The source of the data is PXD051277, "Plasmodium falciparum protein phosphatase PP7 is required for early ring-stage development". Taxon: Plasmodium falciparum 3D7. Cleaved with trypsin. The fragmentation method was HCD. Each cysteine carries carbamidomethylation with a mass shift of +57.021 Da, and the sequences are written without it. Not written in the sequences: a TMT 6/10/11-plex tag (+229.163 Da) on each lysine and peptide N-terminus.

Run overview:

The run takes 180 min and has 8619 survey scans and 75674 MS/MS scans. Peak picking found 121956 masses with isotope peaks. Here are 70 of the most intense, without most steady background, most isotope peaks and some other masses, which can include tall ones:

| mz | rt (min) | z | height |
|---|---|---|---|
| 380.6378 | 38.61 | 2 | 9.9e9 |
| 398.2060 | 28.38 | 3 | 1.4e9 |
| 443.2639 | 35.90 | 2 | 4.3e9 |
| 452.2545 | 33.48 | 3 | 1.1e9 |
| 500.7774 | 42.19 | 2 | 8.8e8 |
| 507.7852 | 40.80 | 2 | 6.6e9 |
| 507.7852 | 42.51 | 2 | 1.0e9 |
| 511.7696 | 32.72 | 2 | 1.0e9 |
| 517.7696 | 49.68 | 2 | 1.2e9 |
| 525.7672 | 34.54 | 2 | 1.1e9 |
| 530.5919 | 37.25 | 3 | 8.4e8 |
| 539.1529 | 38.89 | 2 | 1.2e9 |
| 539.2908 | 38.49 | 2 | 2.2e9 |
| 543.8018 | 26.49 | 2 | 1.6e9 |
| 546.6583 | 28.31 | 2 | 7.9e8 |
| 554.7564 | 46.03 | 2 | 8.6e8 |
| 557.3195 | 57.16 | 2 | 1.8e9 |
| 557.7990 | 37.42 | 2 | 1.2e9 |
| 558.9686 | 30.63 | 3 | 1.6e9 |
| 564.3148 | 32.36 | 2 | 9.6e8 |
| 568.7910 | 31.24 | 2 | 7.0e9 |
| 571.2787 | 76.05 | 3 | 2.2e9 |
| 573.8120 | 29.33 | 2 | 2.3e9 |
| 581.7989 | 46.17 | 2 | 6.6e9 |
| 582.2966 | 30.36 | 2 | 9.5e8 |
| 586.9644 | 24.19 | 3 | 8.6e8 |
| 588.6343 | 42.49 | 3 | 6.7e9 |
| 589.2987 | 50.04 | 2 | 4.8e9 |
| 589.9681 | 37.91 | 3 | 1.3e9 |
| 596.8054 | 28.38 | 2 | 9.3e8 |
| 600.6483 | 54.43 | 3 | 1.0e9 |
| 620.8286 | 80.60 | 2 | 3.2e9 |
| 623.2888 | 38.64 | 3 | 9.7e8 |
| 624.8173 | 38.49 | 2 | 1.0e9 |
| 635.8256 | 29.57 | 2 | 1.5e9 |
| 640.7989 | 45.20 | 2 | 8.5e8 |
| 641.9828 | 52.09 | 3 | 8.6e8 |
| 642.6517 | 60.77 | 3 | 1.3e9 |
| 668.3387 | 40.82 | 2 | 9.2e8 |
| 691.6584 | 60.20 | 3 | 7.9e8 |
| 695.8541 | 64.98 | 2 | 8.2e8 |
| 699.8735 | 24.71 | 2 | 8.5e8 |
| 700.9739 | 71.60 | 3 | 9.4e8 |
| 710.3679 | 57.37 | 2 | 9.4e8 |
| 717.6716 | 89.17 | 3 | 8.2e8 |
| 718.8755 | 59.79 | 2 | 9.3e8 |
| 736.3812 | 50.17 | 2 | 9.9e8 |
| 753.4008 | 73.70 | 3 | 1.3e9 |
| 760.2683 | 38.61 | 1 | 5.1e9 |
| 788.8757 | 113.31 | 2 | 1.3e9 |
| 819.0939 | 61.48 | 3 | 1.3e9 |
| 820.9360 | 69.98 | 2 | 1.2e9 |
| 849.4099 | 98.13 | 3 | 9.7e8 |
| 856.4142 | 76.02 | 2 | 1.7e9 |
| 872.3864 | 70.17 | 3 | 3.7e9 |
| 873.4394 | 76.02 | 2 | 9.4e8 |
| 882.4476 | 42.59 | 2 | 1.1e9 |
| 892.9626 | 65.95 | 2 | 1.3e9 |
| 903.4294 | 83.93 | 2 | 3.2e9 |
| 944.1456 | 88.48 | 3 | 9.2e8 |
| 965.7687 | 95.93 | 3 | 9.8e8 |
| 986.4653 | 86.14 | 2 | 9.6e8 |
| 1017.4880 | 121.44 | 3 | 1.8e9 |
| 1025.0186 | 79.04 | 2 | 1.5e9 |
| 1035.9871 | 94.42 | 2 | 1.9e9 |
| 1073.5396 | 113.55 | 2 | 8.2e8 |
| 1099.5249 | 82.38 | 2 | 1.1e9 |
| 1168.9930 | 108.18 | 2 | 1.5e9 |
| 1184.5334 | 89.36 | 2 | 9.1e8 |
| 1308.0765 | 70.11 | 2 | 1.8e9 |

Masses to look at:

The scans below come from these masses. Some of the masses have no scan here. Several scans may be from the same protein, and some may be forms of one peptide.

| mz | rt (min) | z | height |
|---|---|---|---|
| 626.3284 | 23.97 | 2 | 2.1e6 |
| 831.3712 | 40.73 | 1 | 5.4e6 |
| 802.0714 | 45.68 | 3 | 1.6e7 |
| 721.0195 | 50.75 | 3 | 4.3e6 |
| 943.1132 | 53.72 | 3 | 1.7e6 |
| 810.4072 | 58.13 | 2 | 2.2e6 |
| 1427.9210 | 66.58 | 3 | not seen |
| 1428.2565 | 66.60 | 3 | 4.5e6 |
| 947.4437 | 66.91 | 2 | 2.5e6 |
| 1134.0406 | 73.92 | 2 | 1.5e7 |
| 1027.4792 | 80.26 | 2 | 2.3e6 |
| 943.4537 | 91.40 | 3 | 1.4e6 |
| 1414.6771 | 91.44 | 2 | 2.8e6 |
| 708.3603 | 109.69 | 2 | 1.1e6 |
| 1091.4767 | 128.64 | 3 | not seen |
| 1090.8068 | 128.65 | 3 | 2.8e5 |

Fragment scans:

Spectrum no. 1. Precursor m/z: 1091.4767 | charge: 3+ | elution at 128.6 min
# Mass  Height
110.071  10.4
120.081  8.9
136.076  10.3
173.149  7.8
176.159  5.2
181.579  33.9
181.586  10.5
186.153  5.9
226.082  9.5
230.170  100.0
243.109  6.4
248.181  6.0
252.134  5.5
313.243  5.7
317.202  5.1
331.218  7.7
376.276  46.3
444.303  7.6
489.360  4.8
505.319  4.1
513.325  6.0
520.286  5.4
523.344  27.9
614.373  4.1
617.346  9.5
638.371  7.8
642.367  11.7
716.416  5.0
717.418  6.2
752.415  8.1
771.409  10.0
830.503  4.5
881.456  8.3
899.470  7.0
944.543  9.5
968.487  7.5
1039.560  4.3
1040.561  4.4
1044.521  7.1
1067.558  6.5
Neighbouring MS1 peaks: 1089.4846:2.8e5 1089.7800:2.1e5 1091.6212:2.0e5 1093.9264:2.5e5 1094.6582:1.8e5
Sequences that fit:
  TLS(ph)EEQS(ph)VQNMNQNSFYENDFK as its M+2 isotope: 0.55
  TLS(ph)EEQSVQNMNQNS(ph)FYENDFK as its M+2 isotope: 0.35
The doubt is over which residue is modified.
Marked peaks for the first candidate: 120.081 (imm(F)); 136.076 (imm(Y)); 230.170 (tag ion); 331.218 (b1); 376.276 (y1); 444.303 (b2); 513.325 (b3-98); 523.344 (y2); 638.371 (y3); 642.367 (b4-98); 752.415 (y4); 771.409 (b5-98); 881.456 (y5); 899.470 (b6-98); 1044.521 (y6)

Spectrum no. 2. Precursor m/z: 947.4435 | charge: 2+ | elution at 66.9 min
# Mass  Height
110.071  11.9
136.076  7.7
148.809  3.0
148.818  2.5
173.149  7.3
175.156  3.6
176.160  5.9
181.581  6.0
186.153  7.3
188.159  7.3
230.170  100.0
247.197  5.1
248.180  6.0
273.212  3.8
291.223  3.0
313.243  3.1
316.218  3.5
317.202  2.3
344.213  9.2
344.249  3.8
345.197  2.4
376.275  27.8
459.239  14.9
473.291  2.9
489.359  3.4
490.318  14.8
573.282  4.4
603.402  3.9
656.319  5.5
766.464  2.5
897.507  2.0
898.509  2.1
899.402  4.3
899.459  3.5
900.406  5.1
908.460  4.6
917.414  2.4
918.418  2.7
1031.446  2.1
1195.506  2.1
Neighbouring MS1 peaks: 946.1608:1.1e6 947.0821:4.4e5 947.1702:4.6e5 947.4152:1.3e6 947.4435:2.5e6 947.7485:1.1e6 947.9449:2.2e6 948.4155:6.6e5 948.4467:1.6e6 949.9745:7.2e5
Sequences that fit:
  NDNT(ph)QDMYINK: 0.99
Marked peaks: 136.076 (imm(Y)); 230.170 (tag ion); 316.218 (a1); 344.213 (b1); 376.275 (y1); 459.239 (b2); 473.291 (y2-17); 490.318 (y2); 573.282 (b3); 603.402 (y3); 656.319 (b4-98); 766.464 (y4); 897.507 (y5); 898.509 (y5 13C); 899.402 (b6-98)

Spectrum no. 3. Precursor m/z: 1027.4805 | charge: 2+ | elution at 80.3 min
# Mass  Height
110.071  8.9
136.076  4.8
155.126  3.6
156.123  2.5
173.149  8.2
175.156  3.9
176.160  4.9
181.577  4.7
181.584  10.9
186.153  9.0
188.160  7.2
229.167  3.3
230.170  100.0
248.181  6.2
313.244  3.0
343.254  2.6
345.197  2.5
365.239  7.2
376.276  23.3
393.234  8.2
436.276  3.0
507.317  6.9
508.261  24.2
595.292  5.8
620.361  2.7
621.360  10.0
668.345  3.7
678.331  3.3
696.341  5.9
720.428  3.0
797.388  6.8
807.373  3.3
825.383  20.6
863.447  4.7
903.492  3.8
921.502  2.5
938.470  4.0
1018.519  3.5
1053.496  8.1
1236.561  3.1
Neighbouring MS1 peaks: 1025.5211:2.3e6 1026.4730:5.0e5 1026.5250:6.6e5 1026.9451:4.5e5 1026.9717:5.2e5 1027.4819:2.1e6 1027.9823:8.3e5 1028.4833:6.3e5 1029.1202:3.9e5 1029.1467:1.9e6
Sequences that fit:
  YDSTEIDS(ph)NVNMK: 0.99
Marked peaks: 136.076 (imm(Y)); 230.170 (tag ion); 365.239 (a1); 376.276 (y1); 393.234 (b1); 507.317 (y2); 508.261 (b2); 595.292 (b3); 621.360 (y3); 668.345 (a4); 678.331 (b4-18); 696.341 (b4); 720.428 (y4); 797.388 (a5); 807.373 (b5-18); 825.383 (b5); 903.492 (y6-98); 938.470 (b6); 1018.519 (y7-98); 1053.496 (b7); 1236.561 (b9-98)

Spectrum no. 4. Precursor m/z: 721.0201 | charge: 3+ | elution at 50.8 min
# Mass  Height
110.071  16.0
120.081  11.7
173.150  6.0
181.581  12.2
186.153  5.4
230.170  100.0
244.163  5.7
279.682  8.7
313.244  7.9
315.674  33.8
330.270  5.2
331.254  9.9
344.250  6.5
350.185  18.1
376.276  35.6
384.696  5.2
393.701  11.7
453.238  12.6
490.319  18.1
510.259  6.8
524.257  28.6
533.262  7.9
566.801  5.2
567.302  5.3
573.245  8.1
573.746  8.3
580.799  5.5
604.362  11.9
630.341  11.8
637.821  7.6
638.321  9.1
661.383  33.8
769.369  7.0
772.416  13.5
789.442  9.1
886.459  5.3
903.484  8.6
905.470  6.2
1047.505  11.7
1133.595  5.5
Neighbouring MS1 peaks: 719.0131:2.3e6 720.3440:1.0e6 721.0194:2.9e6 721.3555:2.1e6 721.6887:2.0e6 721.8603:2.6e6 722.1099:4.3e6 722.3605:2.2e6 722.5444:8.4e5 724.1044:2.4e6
Sequences that fit:
  REDS(ph)SFNLNQGNNK: 0.95
Marked peaks: 120.081 (imm(F)); 230.170 (tag ion); 315.674 (b3^2); 350.185 (b4-98^2); 376.276 (y1); 393.701 (b5-98^2); 490.319 (y2); 524.257 (b7-98^2); 573.245 (b7^2); 573.746 (b7^2 13C); 580.799 (b8-98^2); 604.362 (y3); 630.341 (b3); 637.821 (b9-98^2); 638.321 (b9-98^2 13C); 661.383 (y4); 772.416 (y5-17); 789.442 (y5); 886.459 (y6-17); 903.484 (y6); 1047.505 (b7-98)

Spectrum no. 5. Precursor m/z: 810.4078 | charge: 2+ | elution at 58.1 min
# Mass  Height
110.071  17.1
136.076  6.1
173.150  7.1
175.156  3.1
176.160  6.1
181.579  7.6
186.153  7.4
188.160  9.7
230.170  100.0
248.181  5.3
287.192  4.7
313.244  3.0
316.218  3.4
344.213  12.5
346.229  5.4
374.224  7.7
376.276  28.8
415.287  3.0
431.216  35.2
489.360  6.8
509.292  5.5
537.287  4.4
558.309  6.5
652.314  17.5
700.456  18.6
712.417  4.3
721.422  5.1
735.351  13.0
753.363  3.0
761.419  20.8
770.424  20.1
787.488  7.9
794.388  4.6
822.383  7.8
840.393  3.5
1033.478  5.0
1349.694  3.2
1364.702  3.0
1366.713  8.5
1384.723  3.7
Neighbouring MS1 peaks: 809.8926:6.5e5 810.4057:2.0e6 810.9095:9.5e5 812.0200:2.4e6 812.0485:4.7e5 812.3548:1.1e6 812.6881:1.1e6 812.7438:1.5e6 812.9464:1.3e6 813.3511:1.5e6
Sequences that fit:
  GSYDT(ph)SPNLK: 0.50
  GSYDTS(ph)PNLK: 0.50
The doubt is over which residue is modified.
Marked peaks for the first candidate: 136.076 (imm(Y)); 230.170 (tag ion); 287.192 (b1); 346.229 (a2); 374.224 (b2); 376.276 (y1); 489.360 (y2); 509.292 (a3); 537.287 (b3); 652.314 (b4); 700.456 (y4); 735.351 (b5-98); 761.419 (precursor-98^2); 787.488 (y5); 822.383 (b6-98); 1033.478 (b8-98)

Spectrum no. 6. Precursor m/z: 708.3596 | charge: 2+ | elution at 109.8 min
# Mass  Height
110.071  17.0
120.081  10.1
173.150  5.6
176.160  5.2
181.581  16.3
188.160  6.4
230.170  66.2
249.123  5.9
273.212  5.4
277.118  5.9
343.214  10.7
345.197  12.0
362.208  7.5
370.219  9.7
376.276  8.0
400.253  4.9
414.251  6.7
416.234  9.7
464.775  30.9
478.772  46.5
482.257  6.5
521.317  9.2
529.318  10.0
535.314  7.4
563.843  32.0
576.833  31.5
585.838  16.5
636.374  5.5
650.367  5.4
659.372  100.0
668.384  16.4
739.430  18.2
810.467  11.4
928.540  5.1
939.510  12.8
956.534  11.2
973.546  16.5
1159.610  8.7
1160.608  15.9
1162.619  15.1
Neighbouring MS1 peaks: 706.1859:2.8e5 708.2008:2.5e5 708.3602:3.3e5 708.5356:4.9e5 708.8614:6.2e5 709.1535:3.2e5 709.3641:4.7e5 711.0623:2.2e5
Sequences that fit:
  DALRAAEIT(ph)F: 0.99
Marked peaks: 120.081 (imm(F)); 230.170 (tag ion); 249.123 (y2-98); 345.197 (b1); 362.208 (y3-98); 370.219 (b5-17^2); 414.251 (b6^2); 416.234 (b2); 478.772 (b7^2); 529.318 (b3); 535.314 (b8^2); 576.833 (b9-98^2); 659.372 (precursor-98^2); 739.430 (b5-17); 810.467 (b6-17); 928.540 (a7); 939.510 (b7-17); 956.534 (b7); 973.546 (y9-98)

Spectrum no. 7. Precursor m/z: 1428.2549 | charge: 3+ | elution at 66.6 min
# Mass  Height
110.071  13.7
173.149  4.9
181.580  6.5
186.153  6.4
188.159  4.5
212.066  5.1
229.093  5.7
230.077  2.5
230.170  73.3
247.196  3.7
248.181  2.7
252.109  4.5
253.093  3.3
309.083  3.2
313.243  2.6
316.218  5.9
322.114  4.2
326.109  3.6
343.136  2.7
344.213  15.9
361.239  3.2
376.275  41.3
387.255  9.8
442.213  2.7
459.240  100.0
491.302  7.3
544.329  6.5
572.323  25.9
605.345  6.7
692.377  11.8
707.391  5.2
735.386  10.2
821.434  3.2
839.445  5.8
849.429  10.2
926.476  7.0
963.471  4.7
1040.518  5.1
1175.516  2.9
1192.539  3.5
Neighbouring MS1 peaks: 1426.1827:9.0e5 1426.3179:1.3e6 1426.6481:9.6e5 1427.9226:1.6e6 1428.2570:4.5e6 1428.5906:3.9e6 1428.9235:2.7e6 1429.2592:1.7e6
Sequences that fit:
  NDIYNNNDNNNNDNNNNNS(ph)DHNNNFNSFSNDK as its M+1 isotope: 0.60
Marked peaks: 110.071 (imm(H)); 229.093 (NN internal); 230.077 (ND internal); 230.170 (tag ion); 252.109 (HN internal); 253.093 (DH internal); 316.218 (a1); 343.136 (NNN internal); 344.213 (b1); 376.275 (y1); 442.213 (b2-17); 459.240 (b2); 491.302 (y2); 544.329 (a3); 572.323 (b3); 605.345 (y3); 692.377 (y4); 707.391 (a4); 735.386 (b4); 821.434 (y5-18); 839.445 (y5); 849.429 (b5); 926.476 (y6); 963.471 (b6); 1040.518 (y7); 1175.516 (b8-17); 1192.539 (b8)

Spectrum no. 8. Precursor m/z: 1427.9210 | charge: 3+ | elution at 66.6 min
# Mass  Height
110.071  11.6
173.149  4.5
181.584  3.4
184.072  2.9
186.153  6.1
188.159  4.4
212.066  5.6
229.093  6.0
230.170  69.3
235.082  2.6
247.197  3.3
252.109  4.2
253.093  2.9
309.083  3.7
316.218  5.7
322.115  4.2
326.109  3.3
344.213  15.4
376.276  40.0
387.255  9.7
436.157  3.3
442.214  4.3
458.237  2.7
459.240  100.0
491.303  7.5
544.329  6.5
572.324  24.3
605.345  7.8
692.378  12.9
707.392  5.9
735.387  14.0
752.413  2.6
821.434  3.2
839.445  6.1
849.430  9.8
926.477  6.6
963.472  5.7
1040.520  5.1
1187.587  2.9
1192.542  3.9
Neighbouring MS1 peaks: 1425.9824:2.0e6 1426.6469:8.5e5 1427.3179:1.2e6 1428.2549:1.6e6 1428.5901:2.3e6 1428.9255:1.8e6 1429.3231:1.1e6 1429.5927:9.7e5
Sequences that fit:
  NDIYNNNDNNNNDNNNNNS(ph)DHNNNFNSFSNDK: 0.90
Marked peaks: 110.071 (imm(H)); 229.093 (NN internal); 230.170 (tag ion); 252.109 (HN internal); 253.093 (DH internal); 316.218 (a1); 344.213 (b1); 376.276 (y1); 442.214 (b2-17); 459.240 (b2); 491.303 (y2); 544.329 (a3); 572.324 (b3); 605.345 (y3); 692.378 (y4); 707.392 (a4); 735.387 (b4); 821.434 (y5-18); 839.445 (y5); 849.430 (b5); 926.477 (y6); 963.472 (b6); 1040.520 (y7); 1187.587 (y8); 1192.542 (b8)

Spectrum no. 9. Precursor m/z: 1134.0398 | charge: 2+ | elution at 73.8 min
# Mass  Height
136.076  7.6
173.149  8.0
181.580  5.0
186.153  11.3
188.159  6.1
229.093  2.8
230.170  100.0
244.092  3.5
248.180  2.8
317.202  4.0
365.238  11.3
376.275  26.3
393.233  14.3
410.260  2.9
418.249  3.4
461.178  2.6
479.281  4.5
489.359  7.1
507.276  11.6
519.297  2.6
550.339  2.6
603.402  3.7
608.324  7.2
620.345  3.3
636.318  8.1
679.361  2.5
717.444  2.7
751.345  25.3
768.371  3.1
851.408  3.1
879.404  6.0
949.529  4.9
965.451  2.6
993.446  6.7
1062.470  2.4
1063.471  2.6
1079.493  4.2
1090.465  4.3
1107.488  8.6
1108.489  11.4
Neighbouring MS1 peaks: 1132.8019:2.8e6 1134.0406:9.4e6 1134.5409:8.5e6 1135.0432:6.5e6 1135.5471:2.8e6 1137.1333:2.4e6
Sequences that fit:
  YNEDQNNIYS(ph)NNIK: 0.95
Marked peaks: 136.076 (imm(Y)); 229.093 (NN internal); 230.170 (tag ion); 244.092 (NE internal); 365.238 (a1); 376.275 (y1); 393.233 (b1); 479.281 (a2); 489.359 (y2); 507.276 (b2); 603.402 (y3); 608.324 (a3); 636.318 (b3); 717.444 (y4); 751.345 (b4); 851.408 (a5); 879.404 (b5); 949.529 (y6-98); 965.451 (a6); 993.446 (b6); 1079.493 (a7); 1090.465 (b7-17); 1107.488 (b7); 1108.489 (b7 13C)

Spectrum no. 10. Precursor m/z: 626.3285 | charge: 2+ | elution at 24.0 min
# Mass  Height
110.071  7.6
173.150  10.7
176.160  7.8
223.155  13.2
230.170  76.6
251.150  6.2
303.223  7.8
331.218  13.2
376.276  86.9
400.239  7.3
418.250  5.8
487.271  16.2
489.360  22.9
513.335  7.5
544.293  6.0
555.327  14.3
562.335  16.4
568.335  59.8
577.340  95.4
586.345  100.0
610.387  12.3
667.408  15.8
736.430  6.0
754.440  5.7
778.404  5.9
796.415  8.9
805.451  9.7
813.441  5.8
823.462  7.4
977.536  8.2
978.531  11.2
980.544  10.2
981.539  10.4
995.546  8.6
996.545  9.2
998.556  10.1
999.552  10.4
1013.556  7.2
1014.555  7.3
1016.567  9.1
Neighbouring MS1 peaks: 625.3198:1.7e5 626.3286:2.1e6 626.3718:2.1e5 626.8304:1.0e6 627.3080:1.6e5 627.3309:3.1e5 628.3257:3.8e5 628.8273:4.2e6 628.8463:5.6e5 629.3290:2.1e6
Sequences that fit:
  TSS(ph)GPHK: 0.75
  TS(ph)SGPHK: 0.25
The doubt is over which residue is modified.
Marked peaks for the first candidate: 110.071 (imm(H)); 230.170 (tag ion); 303.223 (a1); 331.218 (b1); 376.276 (y1); 400.239 (b2-18); 418.250 (b2); 487.271 (b3-98); 513.335 (y2); 544.293 (b4-98); 577.340 (precursor-98^2); 610.387 (y3); 667.408 (y4); 736.430 (y5-98); 778.404 (b6-98); 823.462 (y6-98)

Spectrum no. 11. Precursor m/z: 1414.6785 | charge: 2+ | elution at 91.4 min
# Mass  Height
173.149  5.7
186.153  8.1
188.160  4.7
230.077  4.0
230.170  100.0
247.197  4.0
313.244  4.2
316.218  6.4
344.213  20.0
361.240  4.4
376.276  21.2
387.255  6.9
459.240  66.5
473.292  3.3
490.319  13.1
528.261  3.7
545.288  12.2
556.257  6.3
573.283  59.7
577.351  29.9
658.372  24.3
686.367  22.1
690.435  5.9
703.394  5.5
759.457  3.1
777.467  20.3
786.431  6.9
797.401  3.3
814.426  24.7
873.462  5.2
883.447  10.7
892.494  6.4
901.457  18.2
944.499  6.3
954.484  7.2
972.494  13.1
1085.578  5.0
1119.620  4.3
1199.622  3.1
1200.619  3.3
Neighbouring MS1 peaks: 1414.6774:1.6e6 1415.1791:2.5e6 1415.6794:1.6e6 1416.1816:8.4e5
Sequences that fit:
  NDNIQSAINNS(ph)NDNLDSISNK: 0.99
Marked peaks: 230.077 (DN internal); 230.170 (tag ion); 316.218 (a1); 344.213 (b1); 376.276 (y1); 459.240 (b2); 473.292 (y2-17); 490.319 (y2); 545.288 (a3); 556.257 (b3-17); 573.283 (b3); 577.351 (y3); 658.372 (a4); 686.367 (b4); 690.435 (y4); 759.457 (y5-18); 777.467 (y5); 786.431 (a5); 797.401 (b5-17); 814.426 (b5); 873.462 (a6); 883.447 (b6-18); 892.494 (y6); 901.457 (b6); 944.499 (a7); 954.484 (b7-18); 972.494 (b7); 1085.578 (b8); 1119.620 (y8); 1199.622 (b9); 1200.619 (b9 13C)

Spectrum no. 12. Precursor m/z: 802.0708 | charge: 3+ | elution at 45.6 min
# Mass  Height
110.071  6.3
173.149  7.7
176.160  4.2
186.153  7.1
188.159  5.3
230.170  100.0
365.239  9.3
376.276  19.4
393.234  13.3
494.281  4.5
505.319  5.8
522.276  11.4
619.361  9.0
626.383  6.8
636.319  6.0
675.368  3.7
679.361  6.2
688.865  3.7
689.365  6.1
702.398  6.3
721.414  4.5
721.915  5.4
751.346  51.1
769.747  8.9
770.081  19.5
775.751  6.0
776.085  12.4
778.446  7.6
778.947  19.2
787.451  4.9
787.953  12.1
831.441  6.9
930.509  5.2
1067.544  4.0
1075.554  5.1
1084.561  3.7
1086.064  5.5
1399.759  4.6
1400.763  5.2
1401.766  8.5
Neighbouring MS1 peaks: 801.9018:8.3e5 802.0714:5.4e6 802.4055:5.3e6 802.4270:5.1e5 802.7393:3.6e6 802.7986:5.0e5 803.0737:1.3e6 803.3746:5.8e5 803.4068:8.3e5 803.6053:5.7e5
Sequences that fit:
  YENDPNGKVET(ph)NEK: 0.99
Marked peaks: 230.170 (tag ion); 365.239 (a1); 376.276 (y1); 393.234 (b1); 494.281 (a2); 505.319 (y2); 522.276 (b2); 619.361 (y3); 626.383 (PNGK internal); 636.319 (b3); 688.865 (b8^2); 689.365 (b8^2 13C); 702.398 (y4-98); 751.346 (b4); 778.446 (y10-98^2); 831.441 (y5-98); 930.509 (y6-98)

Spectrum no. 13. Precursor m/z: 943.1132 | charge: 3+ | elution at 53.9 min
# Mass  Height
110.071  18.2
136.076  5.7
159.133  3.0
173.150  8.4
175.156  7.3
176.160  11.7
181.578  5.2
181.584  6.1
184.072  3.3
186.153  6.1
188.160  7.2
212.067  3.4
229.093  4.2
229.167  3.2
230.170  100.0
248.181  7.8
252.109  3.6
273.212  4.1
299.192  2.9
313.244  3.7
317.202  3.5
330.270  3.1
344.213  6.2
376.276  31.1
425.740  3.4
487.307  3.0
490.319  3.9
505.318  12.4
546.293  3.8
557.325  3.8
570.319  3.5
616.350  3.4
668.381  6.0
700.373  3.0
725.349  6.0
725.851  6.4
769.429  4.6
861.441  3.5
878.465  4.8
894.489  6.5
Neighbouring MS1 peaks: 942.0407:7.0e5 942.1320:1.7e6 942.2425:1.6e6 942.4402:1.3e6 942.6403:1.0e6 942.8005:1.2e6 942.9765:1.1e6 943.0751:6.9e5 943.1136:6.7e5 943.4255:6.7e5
Sequences that fit:
  RSNYQVNNEDIS(ph)NNTTYEK: 0.50
  RSNYQVNNEDISNNT(ph)TYEK: 0.40
The doubt is over which residue is modified.
Marked peaks for the first candidate: 136.076 (imm(Y)); 230.170 (tag ion); 376.276 (y1); 487.307 (y2-18); 505.318 (y2); 546.293 (b7^2); 570.319 (b3-17); 668.381 (y3); 725.349 (b10^2); 725.851 (b10^2 13C); 769.429 (y4); 861.441 (b5-17); 878.465 (b5)

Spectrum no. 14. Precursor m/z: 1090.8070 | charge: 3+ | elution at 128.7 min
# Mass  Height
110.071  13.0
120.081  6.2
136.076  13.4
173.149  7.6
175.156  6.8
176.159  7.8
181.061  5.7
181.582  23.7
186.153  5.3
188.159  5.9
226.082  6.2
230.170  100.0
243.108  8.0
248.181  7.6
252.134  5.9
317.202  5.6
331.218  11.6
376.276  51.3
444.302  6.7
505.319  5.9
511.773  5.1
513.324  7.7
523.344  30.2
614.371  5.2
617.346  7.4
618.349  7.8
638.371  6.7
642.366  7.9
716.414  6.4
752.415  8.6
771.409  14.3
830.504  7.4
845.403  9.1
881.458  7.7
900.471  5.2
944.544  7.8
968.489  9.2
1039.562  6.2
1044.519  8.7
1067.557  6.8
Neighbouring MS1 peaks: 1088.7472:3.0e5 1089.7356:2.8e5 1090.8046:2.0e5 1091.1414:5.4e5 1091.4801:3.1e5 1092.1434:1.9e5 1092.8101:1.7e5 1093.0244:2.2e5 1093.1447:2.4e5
Sequences that fit:
  TLS(ph)EEQS(ph)VQNMNQNSFYENDFK: 0.55
  TLS(ph)EEQSVQNMNQNS(ph)FYENDFK: 0.40
The doubt is over which residue is modified.
Marked peaks for the first candidate: 120.081 (imm(F)); 136.076 (imm(Y)); 230.170 (tag ion); 331.218 (b1); 376.276 (y1); 444.302 (b2); 513.324 (b3-98); 523.344 (y2); 638.371 (y3); 642.366 (b4-98); 752.415 (y4); 771.409 (b5-98); 881.458 (y5); 1044.519 (y6)

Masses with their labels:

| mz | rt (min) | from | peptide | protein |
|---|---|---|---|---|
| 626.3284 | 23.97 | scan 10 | TSS(ph)GPHK (site uncertain) | 40S ribosomal protein S4 (Q8IIU8) |
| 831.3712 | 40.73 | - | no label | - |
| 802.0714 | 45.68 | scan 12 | YENDPNGKVET(ph)NEK | Uncharacterized protein (Q8IL47) |
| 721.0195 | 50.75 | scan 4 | REDS(ph)SFNLNQGNNK | Uncharacterized protein (Q8IL47) |
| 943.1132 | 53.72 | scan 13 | RSNYQVNNEDIS(ph)NNTTYEK (site uncertain) | Uncharacterized protein (Q8IL47) |
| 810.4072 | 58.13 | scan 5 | GSYDT(ph)SPNLK (site uncertain) | Uncharacterized protein (Q8IL47) |
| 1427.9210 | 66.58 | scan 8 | NDIYNNNDNNNNDNNNNNS(ph)DHNNNFNSFSNDK | Uncharacterized protein (Q8IL47) |
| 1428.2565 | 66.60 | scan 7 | NDIYNNNDNNNNDNNNNNS(ph)DHNNNFNSFSNDK as its M+1 isotope (uncertain) | Uncharacterized protein (Q8IL47), if the peptide is right |
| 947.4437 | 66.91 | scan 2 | NDNT(ph)QDMYINK | Uncharacterized protein (Q8IL47) |
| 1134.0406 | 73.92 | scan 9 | YNEDQNNIYS(ph)NNIK | Uncharacterized protein (Q8IL47) |
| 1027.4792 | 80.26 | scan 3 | YDSTEIDS(ph)NVNMK | Uncharacterized protein (Q8IL47) |
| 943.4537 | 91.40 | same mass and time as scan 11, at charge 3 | NDNIQSAINNS(ph)NDNLDSISNK | Uncharacterized protein (Q8IL47) |
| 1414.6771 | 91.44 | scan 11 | NDNIQSAINNS(ph)NDNLDSISNK | Uncharacterized protein (Q8IL47) |
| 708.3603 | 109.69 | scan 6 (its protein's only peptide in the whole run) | DALRAAEIT(ph)F | Zinc finger protein, putative (Q8IKJ3) (rests on one peptide) |
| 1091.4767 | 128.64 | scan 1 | TLS(ph)EEQS(ph)VQNMNQNSFYENDFK as its M+2 isotope (site uncertain) | Uncharacterized protein (Q8IL47) |
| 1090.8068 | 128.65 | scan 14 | TLS(ph)EEQS(ph)VQNMNQNSFYENDFK (site uncertain) | Uncharacterized protein (Q8IL47) |

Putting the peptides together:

- Scans 1, 2, 3, 4, 5, 8, 9, 11, 12, 13 and 14: 10 peptides of Uncharacterized protein (PF3D7_1442400, Q8IL47). These scans cover residues 387-399, 406-415, 608-629, 915-928, 1396-1414, 1501-1543, 1566-1579, 1867-1887 and 2000-2013 of its 2113 residues. Scan 7 may belong here too.